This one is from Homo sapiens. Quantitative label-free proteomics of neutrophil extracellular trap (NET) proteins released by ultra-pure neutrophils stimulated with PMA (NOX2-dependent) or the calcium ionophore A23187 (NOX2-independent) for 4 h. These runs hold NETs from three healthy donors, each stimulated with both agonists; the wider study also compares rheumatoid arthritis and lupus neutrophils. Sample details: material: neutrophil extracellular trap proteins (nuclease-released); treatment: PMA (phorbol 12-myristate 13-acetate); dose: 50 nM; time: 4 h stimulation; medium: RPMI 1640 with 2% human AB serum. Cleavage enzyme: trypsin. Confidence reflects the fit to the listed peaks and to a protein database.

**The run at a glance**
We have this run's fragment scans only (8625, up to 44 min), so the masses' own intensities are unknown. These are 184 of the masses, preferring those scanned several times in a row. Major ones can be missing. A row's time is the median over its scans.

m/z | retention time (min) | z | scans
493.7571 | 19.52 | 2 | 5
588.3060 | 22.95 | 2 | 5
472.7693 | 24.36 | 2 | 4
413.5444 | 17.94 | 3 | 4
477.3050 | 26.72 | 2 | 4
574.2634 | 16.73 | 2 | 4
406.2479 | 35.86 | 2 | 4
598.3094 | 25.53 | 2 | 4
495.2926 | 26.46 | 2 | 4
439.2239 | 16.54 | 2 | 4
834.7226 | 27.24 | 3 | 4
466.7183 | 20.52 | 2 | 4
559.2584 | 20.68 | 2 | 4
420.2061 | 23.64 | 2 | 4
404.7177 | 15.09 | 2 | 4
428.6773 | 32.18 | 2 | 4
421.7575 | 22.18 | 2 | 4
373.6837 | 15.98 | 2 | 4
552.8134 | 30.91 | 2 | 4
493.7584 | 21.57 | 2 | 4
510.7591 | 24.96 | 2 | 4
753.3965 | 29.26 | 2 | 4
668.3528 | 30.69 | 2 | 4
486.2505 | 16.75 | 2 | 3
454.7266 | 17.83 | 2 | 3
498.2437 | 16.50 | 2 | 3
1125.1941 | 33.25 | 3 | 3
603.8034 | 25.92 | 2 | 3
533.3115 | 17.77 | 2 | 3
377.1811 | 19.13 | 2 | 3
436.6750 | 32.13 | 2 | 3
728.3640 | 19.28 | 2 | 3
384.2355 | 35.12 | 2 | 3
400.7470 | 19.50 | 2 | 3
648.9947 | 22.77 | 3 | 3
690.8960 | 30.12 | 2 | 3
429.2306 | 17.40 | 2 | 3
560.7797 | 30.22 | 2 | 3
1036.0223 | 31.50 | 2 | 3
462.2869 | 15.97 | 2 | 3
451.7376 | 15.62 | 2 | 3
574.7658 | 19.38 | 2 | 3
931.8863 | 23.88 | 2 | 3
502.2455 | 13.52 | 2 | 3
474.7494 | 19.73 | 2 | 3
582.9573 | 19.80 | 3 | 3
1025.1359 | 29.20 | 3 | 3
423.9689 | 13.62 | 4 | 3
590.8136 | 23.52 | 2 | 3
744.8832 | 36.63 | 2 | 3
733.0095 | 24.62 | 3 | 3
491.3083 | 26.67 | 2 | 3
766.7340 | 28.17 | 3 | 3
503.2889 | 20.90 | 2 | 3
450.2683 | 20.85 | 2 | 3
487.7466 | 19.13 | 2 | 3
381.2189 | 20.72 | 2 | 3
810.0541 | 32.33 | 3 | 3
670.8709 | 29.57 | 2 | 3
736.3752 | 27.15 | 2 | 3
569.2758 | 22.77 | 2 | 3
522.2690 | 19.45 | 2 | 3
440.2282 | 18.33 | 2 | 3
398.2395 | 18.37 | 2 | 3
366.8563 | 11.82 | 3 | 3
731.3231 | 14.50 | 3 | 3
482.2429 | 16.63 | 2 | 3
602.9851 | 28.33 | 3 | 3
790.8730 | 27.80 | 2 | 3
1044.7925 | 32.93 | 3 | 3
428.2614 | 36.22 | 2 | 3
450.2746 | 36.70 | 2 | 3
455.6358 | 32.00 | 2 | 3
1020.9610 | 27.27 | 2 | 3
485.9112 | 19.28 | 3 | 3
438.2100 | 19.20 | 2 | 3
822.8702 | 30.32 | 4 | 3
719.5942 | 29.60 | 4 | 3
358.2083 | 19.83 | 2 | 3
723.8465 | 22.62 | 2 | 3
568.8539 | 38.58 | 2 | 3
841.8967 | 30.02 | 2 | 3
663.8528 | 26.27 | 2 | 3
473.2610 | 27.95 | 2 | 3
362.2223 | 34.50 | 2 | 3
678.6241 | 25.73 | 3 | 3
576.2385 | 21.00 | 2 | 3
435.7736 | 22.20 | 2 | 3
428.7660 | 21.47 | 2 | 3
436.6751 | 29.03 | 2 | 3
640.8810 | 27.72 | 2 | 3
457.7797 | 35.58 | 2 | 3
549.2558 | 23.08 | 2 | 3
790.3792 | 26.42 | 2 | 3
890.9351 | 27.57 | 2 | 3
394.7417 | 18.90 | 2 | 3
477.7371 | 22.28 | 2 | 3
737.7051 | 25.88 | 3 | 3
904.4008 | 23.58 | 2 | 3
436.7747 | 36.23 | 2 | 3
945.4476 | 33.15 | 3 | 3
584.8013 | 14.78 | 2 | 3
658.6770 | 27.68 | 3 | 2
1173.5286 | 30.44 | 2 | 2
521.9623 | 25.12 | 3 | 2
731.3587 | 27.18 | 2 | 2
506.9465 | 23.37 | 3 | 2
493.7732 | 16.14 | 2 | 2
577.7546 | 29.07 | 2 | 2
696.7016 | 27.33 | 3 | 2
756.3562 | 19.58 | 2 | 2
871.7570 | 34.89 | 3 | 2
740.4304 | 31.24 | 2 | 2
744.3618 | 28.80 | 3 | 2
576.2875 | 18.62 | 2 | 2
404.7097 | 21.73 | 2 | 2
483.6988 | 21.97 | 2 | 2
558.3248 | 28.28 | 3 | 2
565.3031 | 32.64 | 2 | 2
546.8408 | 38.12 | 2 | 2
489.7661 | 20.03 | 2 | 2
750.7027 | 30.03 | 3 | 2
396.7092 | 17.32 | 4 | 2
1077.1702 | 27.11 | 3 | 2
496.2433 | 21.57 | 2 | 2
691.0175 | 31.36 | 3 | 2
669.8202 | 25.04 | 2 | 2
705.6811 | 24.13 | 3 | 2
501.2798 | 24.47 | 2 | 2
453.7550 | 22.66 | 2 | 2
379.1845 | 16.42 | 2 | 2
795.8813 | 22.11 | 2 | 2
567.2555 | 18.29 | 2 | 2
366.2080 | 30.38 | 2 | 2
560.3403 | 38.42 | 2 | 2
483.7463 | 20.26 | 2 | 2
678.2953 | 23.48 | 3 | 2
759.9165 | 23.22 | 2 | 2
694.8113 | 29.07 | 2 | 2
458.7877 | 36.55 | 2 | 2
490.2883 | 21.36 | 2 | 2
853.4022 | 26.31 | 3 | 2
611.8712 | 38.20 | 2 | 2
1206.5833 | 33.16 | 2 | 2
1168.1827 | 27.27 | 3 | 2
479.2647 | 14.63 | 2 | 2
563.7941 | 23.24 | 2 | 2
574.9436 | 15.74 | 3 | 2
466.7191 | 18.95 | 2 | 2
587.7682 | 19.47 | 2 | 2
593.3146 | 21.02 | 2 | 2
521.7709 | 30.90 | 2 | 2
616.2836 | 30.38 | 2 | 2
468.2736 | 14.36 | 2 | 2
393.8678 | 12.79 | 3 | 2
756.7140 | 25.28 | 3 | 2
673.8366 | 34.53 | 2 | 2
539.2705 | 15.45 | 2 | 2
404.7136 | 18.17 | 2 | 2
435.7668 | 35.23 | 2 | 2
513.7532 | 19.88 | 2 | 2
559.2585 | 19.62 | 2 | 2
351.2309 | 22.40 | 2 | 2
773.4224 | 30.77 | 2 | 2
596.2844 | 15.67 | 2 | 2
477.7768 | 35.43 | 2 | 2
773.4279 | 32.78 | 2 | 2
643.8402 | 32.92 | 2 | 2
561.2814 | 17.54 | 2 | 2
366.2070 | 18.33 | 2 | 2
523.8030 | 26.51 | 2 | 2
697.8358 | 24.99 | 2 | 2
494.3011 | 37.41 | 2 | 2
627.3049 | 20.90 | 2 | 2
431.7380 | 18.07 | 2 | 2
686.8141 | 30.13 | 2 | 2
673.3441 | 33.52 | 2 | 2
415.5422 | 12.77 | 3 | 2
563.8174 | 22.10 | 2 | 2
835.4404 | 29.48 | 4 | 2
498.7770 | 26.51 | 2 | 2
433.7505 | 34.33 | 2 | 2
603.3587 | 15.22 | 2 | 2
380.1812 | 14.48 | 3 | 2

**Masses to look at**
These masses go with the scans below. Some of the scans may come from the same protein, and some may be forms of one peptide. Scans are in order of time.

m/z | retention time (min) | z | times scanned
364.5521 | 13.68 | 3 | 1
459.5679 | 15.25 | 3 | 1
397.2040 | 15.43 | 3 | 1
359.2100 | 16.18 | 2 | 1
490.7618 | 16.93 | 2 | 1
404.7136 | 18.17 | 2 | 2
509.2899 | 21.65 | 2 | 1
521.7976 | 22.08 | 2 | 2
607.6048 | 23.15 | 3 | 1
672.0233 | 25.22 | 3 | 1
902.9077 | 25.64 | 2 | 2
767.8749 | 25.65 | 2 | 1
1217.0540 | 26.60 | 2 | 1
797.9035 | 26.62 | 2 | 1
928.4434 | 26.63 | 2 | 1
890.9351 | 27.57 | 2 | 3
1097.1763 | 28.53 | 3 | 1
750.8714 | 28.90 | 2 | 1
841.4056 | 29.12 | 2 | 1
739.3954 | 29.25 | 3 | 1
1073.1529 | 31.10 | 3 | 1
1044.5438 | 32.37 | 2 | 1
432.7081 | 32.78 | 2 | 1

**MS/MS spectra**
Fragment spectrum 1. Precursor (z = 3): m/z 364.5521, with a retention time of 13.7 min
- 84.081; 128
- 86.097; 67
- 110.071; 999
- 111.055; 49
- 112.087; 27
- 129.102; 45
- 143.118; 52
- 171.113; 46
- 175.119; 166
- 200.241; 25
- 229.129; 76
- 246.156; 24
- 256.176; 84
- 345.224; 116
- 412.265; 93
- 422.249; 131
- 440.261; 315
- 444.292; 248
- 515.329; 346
Peak identities: y1 +R 175.119 | y2 +A 246.156 | y3 +V 345.224 | y4 +V 444.292 | y5 +A 515.329 | b2 +RV 256.176 | b4 +PS 440.261 | y2-NH3 229.129 | b4-H2O 422.249 | a4 412.265 | internal AV-CO 143.118 | internal AV 171.113 | immonium H 110.071 | immonium R-NH3 112.087
What it could be:
- RVPSHAVVAR (0.99)
From: Lactotransferrin (LTF, P02788)

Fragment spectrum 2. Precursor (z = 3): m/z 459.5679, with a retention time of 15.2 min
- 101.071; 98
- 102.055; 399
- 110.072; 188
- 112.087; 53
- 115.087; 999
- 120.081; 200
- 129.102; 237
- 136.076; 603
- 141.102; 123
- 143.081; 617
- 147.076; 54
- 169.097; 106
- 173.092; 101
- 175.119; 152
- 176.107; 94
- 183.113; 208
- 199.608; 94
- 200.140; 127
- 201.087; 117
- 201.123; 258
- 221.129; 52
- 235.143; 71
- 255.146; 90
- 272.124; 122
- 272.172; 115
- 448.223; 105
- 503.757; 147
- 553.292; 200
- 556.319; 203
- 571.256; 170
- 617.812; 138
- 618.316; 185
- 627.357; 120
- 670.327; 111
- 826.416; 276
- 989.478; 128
Peak identities: y1 +R 175.119 | y2 +P 272.172 | y8^2 503.757 | y9^2 +V 553.292 | y10^2 +E 617.812 | b2 +AA 143.081 | b3 +E 272.124 | y2-NH3 255.146 | y7-NH3 826.416 | y8-NH3 989.478 | a2 115.087 | internal AE-CO 173.092 | internal AE 201.087 | immonium Q 101.071 | immonium E 102.055 | immonium R-NH3 112.087 | immonium Y 136.076 | y10^2 13C 618.316
What it could be:
- AAEVYGTERQPR (0.90)
From: Lactotransferrin (LTF, P02788)

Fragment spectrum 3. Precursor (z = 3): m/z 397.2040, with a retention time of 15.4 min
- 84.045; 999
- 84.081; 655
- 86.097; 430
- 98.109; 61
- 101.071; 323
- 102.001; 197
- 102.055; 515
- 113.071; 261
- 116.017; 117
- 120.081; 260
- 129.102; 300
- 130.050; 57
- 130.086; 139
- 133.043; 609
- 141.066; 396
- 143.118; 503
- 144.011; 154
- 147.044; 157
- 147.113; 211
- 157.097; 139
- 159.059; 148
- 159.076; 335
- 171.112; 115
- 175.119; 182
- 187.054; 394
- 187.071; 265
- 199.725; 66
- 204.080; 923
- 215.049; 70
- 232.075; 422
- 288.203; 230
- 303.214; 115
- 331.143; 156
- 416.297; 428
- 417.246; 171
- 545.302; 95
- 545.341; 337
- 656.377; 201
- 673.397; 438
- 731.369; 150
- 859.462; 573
Peak identities: y1 +K 147.113 | y2 +R 303.214 | y3 +L 416.297 | y4 +E 545.341 | y5 +Q 673.397 | y7 +GE 859.462 | b2 +C(+57.02)A 232.075 | b3 +V 331.143 | y1-H2O 129.102 | y1-NH3 130.086 | y5-NH3 656.377 | a1 133.043 | a2 204.080 | internal AV-CO 143.118 | internal VG 157.097 | internal GE-CO 159.076 | internal AV 171.112 | internal GE 187.071 | immonium E-H2O 84.045 | immonium K-NH3 84.081 | immonium L/I 86.097 | immonium Q 101.071 | immonium E 102.055
What it could be:
- C(+57.02)AVGEQELRK (0.99)
From: Lactotransferrin (LTF, P02788)

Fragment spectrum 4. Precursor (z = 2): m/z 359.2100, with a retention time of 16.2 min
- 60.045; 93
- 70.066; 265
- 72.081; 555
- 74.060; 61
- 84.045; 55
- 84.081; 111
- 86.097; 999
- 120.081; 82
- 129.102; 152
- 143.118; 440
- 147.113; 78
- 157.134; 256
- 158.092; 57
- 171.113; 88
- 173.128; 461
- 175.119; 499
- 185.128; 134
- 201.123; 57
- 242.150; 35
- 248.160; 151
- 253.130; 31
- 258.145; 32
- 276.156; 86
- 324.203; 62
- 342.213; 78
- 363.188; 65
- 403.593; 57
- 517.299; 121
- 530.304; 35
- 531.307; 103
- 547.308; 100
Peak identities: y1 +K 147.113 | y2 +T 248.160 | y3 +D 363.188 | y5 +AL 547.308 | b2 +AV 171.113 | b3 +A 242.150 | y1-H2O 129.102 | a2 143.118 | internal AL-CO 157.134 | internal AL 185.128 | immonium V 72.081 | immonium T 74.060 | immonium K-NH3 84.081 | immonium L/I 86.097
What it could be:
- AVALDTK (0.70)
From: Pyruvate kinase PKM (PKM, P14618), if the peptide is right

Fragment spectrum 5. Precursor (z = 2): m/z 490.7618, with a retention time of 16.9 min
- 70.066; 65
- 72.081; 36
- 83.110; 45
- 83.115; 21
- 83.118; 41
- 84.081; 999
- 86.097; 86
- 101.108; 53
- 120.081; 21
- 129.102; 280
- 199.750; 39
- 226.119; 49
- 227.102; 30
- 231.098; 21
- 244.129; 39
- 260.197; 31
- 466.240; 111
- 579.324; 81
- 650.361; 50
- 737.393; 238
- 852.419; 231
Peak identities: y4 466.240 | y5 +I 579.324 | y6 +A 650.361 | y7 +S 737.393 | y8 +D 852.419 | b2 +KD 244.129 | b2-H2O 226.119 | b2-NH3 227.102 | a1 101.108 | immonium K-NH3 84.081 | immonium L/I 86.097 | immonium F 120.081
What it could be:
- KDSAIGFSR (0.99)
From: Lactotransferrin (LTF, P02788)

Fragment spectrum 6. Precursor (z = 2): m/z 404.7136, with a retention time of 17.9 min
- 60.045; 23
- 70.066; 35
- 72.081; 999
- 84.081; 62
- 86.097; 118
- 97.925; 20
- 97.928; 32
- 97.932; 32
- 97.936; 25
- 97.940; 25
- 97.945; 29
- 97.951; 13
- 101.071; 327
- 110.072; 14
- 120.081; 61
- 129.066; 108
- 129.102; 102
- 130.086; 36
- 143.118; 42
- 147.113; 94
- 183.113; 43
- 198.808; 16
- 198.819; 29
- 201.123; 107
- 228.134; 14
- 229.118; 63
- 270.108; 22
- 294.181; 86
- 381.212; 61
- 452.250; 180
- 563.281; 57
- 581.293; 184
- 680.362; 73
Peak identities: y1 +K 147.113 | y2 +F 294.181 | y3 +S 381.212 | y4 +A 452.250 | y5 +E 581.293 | y6 +V 680.362 | b2 +GA 129.066 | b3 +V 228.134 | y1-H2O 129.102 | y1-NH3 130.086 | y5-H2O 563.281 | a2 101.071 | internal VE-CO 201.123 | internal VE 229.118 | immonium S 60.045 | immonium V 72.081 | immonium K-NH3 84.081 | immonium F 120.081
What it could be:
- GAVEASFK (0.99)
From: Pyruvate kinase PKM (PKM, P14618)

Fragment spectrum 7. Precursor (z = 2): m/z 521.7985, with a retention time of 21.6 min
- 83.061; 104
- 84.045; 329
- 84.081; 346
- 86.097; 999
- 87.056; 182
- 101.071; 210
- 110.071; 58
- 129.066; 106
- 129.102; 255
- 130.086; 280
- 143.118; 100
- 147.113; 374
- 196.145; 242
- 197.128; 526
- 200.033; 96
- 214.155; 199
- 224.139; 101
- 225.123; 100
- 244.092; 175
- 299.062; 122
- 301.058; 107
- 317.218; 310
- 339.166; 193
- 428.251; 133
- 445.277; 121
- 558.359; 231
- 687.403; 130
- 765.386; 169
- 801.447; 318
Peak identities: y1 +K 147.113 | y3 +GL 317.218 | y4 +Q 445.277 | y5 +L 558.359 | y6 +E 687.403 | y7 +N 801.447 | y1-H2O 129.102 | y1-NH3 130.086 | y4-NH3 428.251 | b2-H2O 224.139 | b2-NH3 225.123 | b3-NH3 339.166 | b7-H2O 765.386 | a1 101.071 | a2 214.155 | internal NE 244.092 | immonium E-H2O 84.045 | immonium K-NH3 84.081 | immonium L/I 86.097 | immonium N 87.056
What it could be:
- QLNELQGLK (0.99)
From: Lactotransferrin (LTF, P02788)

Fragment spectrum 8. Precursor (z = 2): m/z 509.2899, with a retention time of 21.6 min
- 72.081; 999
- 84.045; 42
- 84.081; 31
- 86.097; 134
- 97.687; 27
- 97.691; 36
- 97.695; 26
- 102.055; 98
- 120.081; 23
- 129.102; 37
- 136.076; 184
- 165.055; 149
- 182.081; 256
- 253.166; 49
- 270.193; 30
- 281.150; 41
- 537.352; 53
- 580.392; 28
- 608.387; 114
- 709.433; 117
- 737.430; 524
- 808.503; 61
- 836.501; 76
Peak identities: y1 +Y 182.081 | y2 +V 281.150 | b2 +LR 270.193 | b5 +PVA 537.352 | b6 +A 608.387 | b7 +E 737.430 | b8 +V 836.501 | b2-NH3 253.166 | a6 580.392 | a7 709.433 | a8 808.503 | immonium V 72.081 | immonium E-H2O 84.045 | immonium L/I 86.097 | immonium E 102.055 | immonium Y 136.076
What it could be:
- LRPVAAEVY (0.99)
From: Lactotransferrin (LTF, P02788)

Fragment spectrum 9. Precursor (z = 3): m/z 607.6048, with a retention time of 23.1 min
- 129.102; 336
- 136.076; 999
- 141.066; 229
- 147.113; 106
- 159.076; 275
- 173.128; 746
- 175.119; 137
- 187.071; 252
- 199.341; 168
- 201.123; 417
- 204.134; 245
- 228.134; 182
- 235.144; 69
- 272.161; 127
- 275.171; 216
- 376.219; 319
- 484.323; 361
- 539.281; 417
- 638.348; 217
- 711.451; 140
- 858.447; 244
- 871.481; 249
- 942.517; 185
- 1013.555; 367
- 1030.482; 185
Peak identities: y1 +K 147.113 | y2 +G 204.134 | y3 +A 275.171 | y4 +T 376.219 | y5 +Y 539.281 | y6 +V 638.348 | y10 1030.482 | b2 +GE 187.071 | y1-H2O 129.102 | a2 159.076 | immonium Y 136.076
What it could be:
- GEADAM(+15.99)SLDGGYVYTAGK (0.99)
From: Lactotransferrin (LTF, P02788)
Likely also present: TVAAC(+57.02)NLPIVR/2 at m/z 607.34, with y1 175.119 | b2 201.123 | b3 272.161 | y4 484.323 | y6 711.451 | y7 871.481 | y8 942.517 | y9 1013.555

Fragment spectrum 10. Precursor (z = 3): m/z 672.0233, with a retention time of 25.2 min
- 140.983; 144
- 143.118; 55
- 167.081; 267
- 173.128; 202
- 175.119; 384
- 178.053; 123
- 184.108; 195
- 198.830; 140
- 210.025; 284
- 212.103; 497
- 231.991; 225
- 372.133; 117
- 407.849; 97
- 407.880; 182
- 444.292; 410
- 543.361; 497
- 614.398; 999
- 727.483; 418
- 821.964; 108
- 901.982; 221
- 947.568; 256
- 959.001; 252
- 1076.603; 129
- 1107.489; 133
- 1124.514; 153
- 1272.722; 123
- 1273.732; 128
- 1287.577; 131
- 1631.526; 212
Peak identities: y1 +R 175.119 | y4 +AVV 444.292 | y5 +V 543.361 | y6 +A 614.398 | y7 +L 727.483 | y9 +GY 947.568 | y10 +E 1076.603 | y12 +PV 1272.722 | y15^2 +VDR 821.964 | y16^2 +C(+57.02) 901.982 | y17^2 +N 959.001 | b2 +PN 212.103 | b3 +C(+57.02) 372.133 | b10 1124.514 | b11 +Y 1287.577 | b10-NH3 1107.489 | a2 184.108 | y12 13C 1273.732
What it could be:
- PNC(+57.02)VDRPVEGYLAVAVVR (0.99)
From: Lactotransferrin (LTF, P02788)

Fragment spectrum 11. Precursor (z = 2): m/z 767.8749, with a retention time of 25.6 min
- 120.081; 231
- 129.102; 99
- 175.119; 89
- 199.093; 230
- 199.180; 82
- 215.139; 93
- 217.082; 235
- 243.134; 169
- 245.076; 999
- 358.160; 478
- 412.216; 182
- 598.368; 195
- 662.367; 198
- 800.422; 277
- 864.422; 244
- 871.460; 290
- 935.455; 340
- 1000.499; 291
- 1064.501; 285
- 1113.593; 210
Peak identities: y1 +R 175.119 | y6 662.367 | y8 +SD 864.422 | y9 +A 935.455 | y10 +E 1064.501 | b2 +DE 245.076 | b3 +I 358.160 | y6-CH4SO 598.368 | y8-CH4SO 800.422 | y9-CH4SO 871.460 | y10-CH4SO 1000.499 | y11-CH4SO 1113.593 | a2 217.082 | internal EI-CO 215.139 | internal EI 243.134
What it could be:
- DEILEASDGIM(+15.99)VAR (0.99)
From: Pyruvate kinase PKM (PKM, P14618)

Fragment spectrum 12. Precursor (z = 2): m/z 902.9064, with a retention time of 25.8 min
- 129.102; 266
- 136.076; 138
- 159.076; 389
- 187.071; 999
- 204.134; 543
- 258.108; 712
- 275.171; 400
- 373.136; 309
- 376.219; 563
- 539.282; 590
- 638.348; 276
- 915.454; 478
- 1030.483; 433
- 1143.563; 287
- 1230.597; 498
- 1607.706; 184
Relative to scan 9, this peptide measures about 15.99 Da lighter. Recurring here: scan 9's b2, y2, y3, y4, y5, y6 and y10.
Peak identities: y2 +GK 204.134 | y3 +A 275.171 | y4 +T 376.219 | y5 +Y 539.282 | y6 +V 638.348 | y9 +GGY 915.454 | y10 +D 1030.483 | y11 +L 1143.563 | y12 +S 1230.597 | b2 +GE 187.071 | b3 +A 258.108 | b4 +D 373.136 | y1-H2O 129.102 | a2 159.076 | immonium Y 136.076
What it could be:
- GEADAMSLDGGYVYTAGK (0.99)
From: Lactotransferrin (LTF, P02788)

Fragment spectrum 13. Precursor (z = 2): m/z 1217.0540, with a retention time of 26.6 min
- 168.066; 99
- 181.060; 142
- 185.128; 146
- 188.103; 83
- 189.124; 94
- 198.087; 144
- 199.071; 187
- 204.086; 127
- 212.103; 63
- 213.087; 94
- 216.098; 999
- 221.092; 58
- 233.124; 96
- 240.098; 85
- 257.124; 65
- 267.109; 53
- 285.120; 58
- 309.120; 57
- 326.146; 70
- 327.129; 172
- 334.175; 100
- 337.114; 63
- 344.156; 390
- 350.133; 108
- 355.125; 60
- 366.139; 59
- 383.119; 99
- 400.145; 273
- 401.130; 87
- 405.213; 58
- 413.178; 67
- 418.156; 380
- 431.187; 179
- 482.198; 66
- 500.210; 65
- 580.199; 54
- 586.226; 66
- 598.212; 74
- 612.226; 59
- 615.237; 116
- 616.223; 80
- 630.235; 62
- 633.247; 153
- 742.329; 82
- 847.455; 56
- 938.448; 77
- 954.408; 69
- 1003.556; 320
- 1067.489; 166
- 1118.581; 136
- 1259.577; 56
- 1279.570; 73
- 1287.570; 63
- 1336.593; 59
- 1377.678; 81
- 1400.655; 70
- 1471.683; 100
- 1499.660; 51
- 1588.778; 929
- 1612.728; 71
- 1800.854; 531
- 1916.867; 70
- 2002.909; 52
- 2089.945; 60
Peak identities: y2 +AV 189.124 | y8 847.455 | y9 +R 1003.556 | y10 +D 1118.581 | y12 +C(+57.02)V 1377.678 | y14 +PN 1588.778 | y16 +PD 1800.854 | y18 +SD 2002.909 | y19 +S 2089.945 | b2 +SQ 216.098 | b3 +Q 344.156 | b4 +S 431.187 | b6 +SD 633.247 | b2-H2O 198.087 | b2-NH3 199.071 | b3-H2O 326.146 | b3-NH3 327.129 | b4-H2O 413.178 | b5-H2O 500.210 | b6-H2O 615.237 | b6-NH3 616.223 | a2 188.103 | internal LA 185.128 | internal PN 212.103 | internal DP 213.087 | internal GY 221.092 | internal QQ 257.124 | internal GYL 334.175 | internal EGY 350.133 | internal GYLA 405.213 | internal QSSD 418.156 | internal PNC(+57.02)VD 586.226 | internal PNC(+57.02)VDR 742.329
What it could be:
- SQQSSDPDPNC(+57.02)VDRPVEGYLAV (0.90)
From: Lactotransferrin (LTF, P02788)

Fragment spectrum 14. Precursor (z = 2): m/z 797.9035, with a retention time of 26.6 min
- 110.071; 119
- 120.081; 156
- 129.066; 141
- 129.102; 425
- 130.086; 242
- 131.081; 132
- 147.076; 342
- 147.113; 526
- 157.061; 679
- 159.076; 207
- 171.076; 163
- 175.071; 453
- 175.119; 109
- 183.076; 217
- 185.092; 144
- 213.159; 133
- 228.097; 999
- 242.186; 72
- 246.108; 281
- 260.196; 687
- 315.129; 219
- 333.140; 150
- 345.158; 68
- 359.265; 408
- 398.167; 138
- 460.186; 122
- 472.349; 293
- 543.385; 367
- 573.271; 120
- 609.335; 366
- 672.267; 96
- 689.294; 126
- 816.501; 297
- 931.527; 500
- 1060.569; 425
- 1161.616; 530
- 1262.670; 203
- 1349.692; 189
Peak identities: y1 +K 147.113 | y2 +L 260.196 | y3 +V 359.265 | y4 +L 472.349 | y5 +A 543.385 | y7 +C(+57.02)I 816.501 | y8 +D 931.527 | y9 +E 1060.569 | y10 +T 1161.616 | y11 +T 1262.670 | y12 +S 1349.692 | b2 +SS 175.071 | b3 +A 246.108 | b4 +S 333.140 | y1-H2O 129.102 | y1-NH3 130.086 | y2-H2O 242.186 | b2-H2O 157.061 | b3-H2O 228.097 | b4-H2O 315.129 | a2 147.076 | internal SA-CO 131.081 | internal SA 159.076 | internal LV 213.159 | internal C(+57.02)IA 345.158 | internal DC(+57.02)IA 460.186
What it could be:
- SSASTTEDC(+57.02)IALVLK (0.99)
From: Lactotransferrin (LTF, P02788)

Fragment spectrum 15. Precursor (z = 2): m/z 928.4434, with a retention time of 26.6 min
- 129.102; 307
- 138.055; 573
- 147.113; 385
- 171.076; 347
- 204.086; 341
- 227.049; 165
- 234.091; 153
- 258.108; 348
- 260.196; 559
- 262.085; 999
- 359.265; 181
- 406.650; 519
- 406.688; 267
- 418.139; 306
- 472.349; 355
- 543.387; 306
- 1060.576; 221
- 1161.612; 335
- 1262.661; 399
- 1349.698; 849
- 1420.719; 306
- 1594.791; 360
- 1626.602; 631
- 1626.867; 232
Compared with scan 14, this peptide measures about 261.08 Da heavier. Recurring here: that scan's y2, y3, y4, y5, y9, y10, y11 and y12.
Peak identities: y1 +K 147.113 | y2 +L 260.196 | y3 +V 359.265 | y4 +L 472.349 | y5 +A 543.387 | y9 1060.576 | y10 +T 1161.612 | y11 +T 1262.661 | y12 +S 1349.698 | y13 +A 1420.719 | y15 +SS 1594.791 | b2 +TC(+57.02) 262.085 | y1-H2O 129.102 | b4-H2O 418.139 | a2 234.091
What it could be:
- TC(+57.02)SSASTTEDC(+57.02)IALVLK (0.99)
From: Lactotransferrin (LTF, P02788)

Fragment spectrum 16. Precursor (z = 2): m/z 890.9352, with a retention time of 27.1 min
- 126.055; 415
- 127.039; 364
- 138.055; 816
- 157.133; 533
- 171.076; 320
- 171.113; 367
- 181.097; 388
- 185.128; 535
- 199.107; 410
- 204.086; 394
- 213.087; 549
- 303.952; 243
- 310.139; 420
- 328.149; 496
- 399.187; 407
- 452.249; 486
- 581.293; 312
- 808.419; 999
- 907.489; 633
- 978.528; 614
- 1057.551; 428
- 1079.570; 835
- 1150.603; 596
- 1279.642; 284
Peak identities: y4 452.249 | y5 +E 581.293 | y8 +GAV 808.419 | y9 +V 907.489 | y10 +A 978.528 | y11 +T 1079.570 | y12 +A 1150.603 | y13 +E 1279.642 | b2-H2O 171.076 | internal AV 171.113 | internal PT-H2O 181.097 | internal PT 199.107 | internal DP 213.087 | internal PTE-H2O 310.139 | internal PTE 328.149 | internal PTEA 399.187
What it could be:
- TSDPTEATAVGAVEASFK (0.90)
From: Pyruvate kinase PKM (PKM, P14618)

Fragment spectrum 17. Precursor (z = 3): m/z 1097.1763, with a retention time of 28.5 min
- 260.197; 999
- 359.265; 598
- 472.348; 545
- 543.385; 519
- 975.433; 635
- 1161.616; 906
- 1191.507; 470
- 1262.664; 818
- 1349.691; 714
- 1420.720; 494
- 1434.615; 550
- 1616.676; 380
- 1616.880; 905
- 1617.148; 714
Against scan 15, the neutral mass is about 1433.63 Da heavier. Shared peaks include that scan's y2, y3, y4, y5, y10, y11, y12 and y13.
Peak identities: y2 +LK 260.197 | y3 +V 359.265 | y4 +L 472.348 | y5 +A 543.385 | y10 1161.616 | y11 +T 1262.664 | y12 +S 1349.691 | y13 +A 1420.720 | b8 975.433 | b10 +SE 1191.507
What it could be:
- KC(+57.02)N(+0.98)QWSGLSEGSVTC(+57.02)SSASTTEDC(+57.02)IALVLK (0.60)
- KC(+57.02)NQ(+0.98)WSGLSEGSVTC(+57.02)SSASTTEDC(+57.02)IALVLK (0.20)
The doubt is over which residue is modified.
From: Lactotransferrin (LTF, P02788), if the peptide is right

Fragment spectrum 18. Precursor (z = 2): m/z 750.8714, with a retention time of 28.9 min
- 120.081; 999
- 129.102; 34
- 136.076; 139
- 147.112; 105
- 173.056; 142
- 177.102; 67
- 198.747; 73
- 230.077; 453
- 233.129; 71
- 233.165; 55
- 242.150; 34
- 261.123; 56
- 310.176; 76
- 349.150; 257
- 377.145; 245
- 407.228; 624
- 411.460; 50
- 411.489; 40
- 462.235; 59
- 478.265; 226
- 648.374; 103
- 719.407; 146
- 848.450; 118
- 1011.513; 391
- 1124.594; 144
Peak identities: y1 +K 147.112 | y2 +Y 310.176 | y3 +P 407.228 | y4 +A 478.265 | y6 +GL 648.374 | y7 +A 719.407 | y8 +E 848.450 | y9 +Y 1011.513 | y10 +I 1124.594 | b2 +DG 173.056 | b3 +G 230.077 | b4 +F 377.145 | y1-H2O 129.102 | a4 349.150 | internal PY-CO 233.129 | internal AGL 242.150 | internal PY 261.123 | immonium F 120.081 | immonium Y 136.076
What it could be:
- DGGFIYEAGLAPYK (0.99)
From: Lactotransferrin (LTF, P02788)

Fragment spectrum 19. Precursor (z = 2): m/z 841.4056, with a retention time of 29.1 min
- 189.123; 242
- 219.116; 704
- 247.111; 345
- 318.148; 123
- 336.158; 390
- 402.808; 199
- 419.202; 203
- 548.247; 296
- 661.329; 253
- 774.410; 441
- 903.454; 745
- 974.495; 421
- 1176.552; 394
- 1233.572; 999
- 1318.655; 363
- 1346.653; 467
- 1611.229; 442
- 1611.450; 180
Peak identities: y2 +VA 189.123 | y3 +M(+15.99) 336.158 | b3 +RFD 419.202 | b4 +E 548.247 | b5 +I 661.329 | b6 +L 774.410 | b7 +E 903.454 | b8 +A 974.495 | b10 +SD 1176.552 | b11 +G 1233.572 | b12 +I 1346.653 | y3-H2O 318.148 | a12 1318.655 | internal M(+15.99)V-CO 219.116 | internal M(+15.99)V 247.111
What it could be:
- RFDEILEASDGIM(+15.99)VA (0.99)
From: Pyruvate kinase PKM (PKM, P14618)

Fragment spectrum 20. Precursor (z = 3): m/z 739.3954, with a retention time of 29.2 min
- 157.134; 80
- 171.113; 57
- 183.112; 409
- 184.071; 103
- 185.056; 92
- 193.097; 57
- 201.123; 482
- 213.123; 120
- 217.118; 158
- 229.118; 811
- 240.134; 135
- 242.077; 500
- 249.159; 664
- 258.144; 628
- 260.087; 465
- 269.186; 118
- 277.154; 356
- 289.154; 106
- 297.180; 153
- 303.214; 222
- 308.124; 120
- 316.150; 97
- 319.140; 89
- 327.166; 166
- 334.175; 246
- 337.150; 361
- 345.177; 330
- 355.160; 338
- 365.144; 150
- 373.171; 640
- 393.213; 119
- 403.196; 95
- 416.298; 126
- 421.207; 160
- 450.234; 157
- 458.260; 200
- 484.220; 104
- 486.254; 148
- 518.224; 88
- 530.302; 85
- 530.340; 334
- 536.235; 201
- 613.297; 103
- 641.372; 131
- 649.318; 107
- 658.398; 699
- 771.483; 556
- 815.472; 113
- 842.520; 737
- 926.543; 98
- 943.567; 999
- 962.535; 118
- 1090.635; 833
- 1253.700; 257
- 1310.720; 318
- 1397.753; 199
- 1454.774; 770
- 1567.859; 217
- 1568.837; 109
Peak identities: y2 +RK 303.214 | y3 +L 416.298 | y4 +N 530.340 | y5 +Q 658.398 | y6 +I 771.483 | y7 +A 842.520 | y8 +T 943.567 | y9 +F 1090.635 | y10 +Y 1253.700 | y11 +G 1310.720 | y12 +S 1397.753 | y13 +G 1454.774 | y14 +L 1567.859 | b2 +ID 229.118 | b3 +S 316.150 | b4 +G 373.171 | b5 +L 486.254 | b6 +Y 649.318 | y5-NH3 641.372 | y8-NH3 926.543 | b4-H2O 355.160 | a2 201.123 | a4 345.177 | a5 458.260 | internal GL 171.113 | internal SGL-H2O 240.134 | internal DSG-H2O 242.077 | internal LY-CO 249.159 | internal SGL 258.144 | internal DSG 260.087 | internal LY 277.154 | internal SGY 308.124 | internal GLY 334.175 | internal GSGY 365.144 | internal SGLY 421.207
What it could be:
- IDSGLYLGSGYFTAIQNLRK (0.99)
From: Lactotransferrin (LTF, P02788)

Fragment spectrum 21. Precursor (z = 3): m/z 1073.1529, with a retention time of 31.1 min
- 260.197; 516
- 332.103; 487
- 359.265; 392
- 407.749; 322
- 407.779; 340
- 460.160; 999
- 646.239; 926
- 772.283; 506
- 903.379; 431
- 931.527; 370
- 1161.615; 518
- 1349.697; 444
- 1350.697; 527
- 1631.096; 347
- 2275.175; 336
Peak identities: y2 +LK 260.197 | y3 +V 359.265 | y8 931.527 | y10 +TE 1161.615 | y12 +ST 1349.697 | b2 +(+57.02)-C(+57.02)N 332.103 | b3 +Q 460.160 | b4 +W 646.239 | b7 +SGL 903.379 | b6-H2O 772.283 | y12 13C 1350.697
What it could be:
- (+57.02)-C(+57.02)NQWSGLSEGSVTC(+57.02)SSASTTEDC(+57.02)IALVLK (0.40)
From: Lactotransferrin (LTF, P02788), if the peptide is right

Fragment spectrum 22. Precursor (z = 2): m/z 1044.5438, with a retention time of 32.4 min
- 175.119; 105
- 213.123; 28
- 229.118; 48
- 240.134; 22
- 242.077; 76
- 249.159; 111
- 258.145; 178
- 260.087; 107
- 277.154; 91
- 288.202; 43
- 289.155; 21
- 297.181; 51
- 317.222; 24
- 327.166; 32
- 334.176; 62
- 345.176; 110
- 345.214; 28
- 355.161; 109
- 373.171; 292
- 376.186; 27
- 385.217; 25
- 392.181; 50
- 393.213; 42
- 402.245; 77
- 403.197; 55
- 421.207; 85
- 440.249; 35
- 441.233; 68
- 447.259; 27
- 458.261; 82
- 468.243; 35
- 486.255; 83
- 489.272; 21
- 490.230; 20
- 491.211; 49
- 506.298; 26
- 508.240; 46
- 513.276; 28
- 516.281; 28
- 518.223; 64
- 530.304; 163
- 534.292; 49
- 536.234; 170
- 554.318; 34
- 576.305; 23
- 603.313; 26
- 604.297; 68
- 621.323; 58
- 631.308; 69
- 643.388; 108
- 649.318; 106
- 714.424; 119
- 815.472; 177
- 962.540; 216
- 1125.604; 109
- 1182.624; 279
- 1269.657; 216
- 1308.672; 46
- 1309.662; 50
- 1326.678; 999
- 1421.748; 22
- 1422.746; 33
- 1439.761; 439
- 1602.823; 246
Compared with scan 20, the neutral mass is about 128.09 Da lighter. The peaks in common include that scan's b2, b4, b5 and b6. Shifted by that mass: that scan's y2 to 175.119 (y1 here), y3 to 288.202 (y2 here), y4 to 402.245 (y3 here), y5 to 530.304 (y4 here), y6 to 643.388 (y5 here).
Peak identities: y1 +R 175.119 | y2 +L 288.202 | y3 +N 402.245 | y4 +Q 530.304 | y5 +I 643.388 | y6 +A 714.424 | y7 +T 815.472 | y8 +F 962.540 | y9 +Y 1125.604 | y10 +G 1182.624 | y11 +S 1269.657 | y12 +G 1326.678 | y13 +L 1439.761 | y14 +Y 1602.823 | b2 +ID 229.118 | b4 +SG 373.171 | b5 +L 486.255 | b6 +Y 649.318 | y3-NH3 385.217 | y4-NH3 513.276 | y12-H2O 1308.672 | y12-NH3 1309.662 | y13-H2O 1421.748 | y13-NH3 1422.746 | b4-H2O 355.161 | b5-H2O 468.243 | b6-H2O 631.308 | a4 345.176 | a5 458.261 | a6 621.323 | internal SGL-H2O 240.134 | internal DSG-H2O 242.077 | internal LY-CO 249.159 | internal SGL 258.145 | internal DSG 260.087 | internal LY 277.154 | internal GLY 334.176 | internal SGLY 421.207 | internal GLYL 447.259
What it could be:
- IDSGLYLGSGYFTAIQNLR (0.99)
From: Lactotransferrin (LTF, P02788)

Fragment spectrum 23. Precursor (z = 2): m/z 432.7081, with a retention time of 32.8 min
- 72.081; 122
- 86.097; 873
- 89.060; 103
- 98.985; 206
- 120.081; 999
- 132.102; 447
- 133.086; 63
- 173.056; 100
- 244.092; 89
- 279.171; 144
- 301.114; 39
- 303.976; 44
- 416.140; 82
Peak identities: y1 +I 132.102 | y2 +F 279.171 | b2 +DG 173.056 | b3 +A 244.092 | b4 +G 301.114 | b5 +D 416.140 | immonium V 72.081 | immonium L/I 86.097 | immonium F 120.081
What it could be:
- DGAGDVAFI (0.99)
From: Lactotransferrin (LTF, P02788)

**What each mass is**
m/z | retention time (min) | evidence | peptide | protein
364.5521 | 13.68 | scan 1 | RVPSHAVVAR | LTF
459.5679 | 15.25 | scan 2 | AAEVYGTERQPR | LTF
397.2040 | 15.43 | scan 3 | C(+57.02)AVGEQELRK | LTF
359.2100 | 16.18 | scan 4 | AVALDTK (uncertain) | PKM, if the peptide is right
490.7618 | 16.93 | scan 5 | KDSAIGFSR | LTF
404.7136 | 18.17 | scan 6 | GAVEASFK | PKM
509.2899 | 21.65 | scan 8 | LRPVAAEVY | LTF
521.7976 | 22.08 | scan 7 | QLNELQGLK | LTF
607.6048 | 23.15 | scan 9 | GEADAM(+15.99)SLDGGYVYTAGK | LTF
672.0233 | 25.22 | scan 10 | PNC(+57.02)VDRPVEGYLAVAVVR | LTF
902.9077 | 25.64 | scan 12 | GEADAMSLDGGYVYTAGK | LTF
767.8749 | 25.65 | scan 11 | DEILEASDGIM(+15.99)VAR | PKM
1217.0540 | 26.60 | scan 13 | SQQSSDPDPNC(+57.02)VDRPVEGYLAV | LTF
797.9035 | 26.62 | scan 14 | SSASTTEDC(+57.02)IALVLK | LTF
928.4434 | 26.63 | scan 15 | TC(+57.02)SSASTTEDC(+57.02)IALVLK | LTF
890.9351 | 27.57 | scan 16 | TSDPTEATAVGAVEASFK | PKM
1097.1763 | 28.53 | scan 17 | KC(+57.02)N(+0.98)QWSGLSEGSVTC(+57.02)SSASTTEDC(+57.02)IALVLK (uncertain) | LTF, if the peptide is right
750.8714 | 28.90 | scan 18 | DGGFIYEAGLAPYK | LTF
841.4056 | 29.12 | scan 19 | RFDEILEASDGIM(+15.99)VA | PKM
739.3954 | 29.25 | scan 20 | IDSGLYLGSGYFTAIQNLRK | LTF
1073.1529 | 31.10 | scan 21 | (+57.02)-C(+57.02)NQWSGLSEGSVTC(+57.02)SSASTTEDC(+57.02)IALVLK (only a guess) | LTF, if the peptide is right
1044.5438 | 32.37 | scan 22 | IDSGLYLGSGYFTAIQNLR | LTF
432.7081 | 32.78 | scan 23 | DGAGDVAFI | LTF

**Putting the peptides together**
- Scans 1, 2, 3, 5, 7, 8, 9, 10, 12, 13, 14, 15, 18, 20, 22 and 23: 15 peptides of Lactotransferrin (LTF, P02788). These scans cover residues 79-108, 124-132, 220-228, 268-277, 320-328, 333-352, 367-376, 389-423 and 436-461 of its 710 residues. Scans 17 and 21 may belong here too.
- Scans 6, 11, 16 and 19: 4 peptides of Pyruvate kinase PKM (PKM, P14618). These scans cover residues 279-294 and 405-422 of its 531 residues. Scan 4 may belong here too.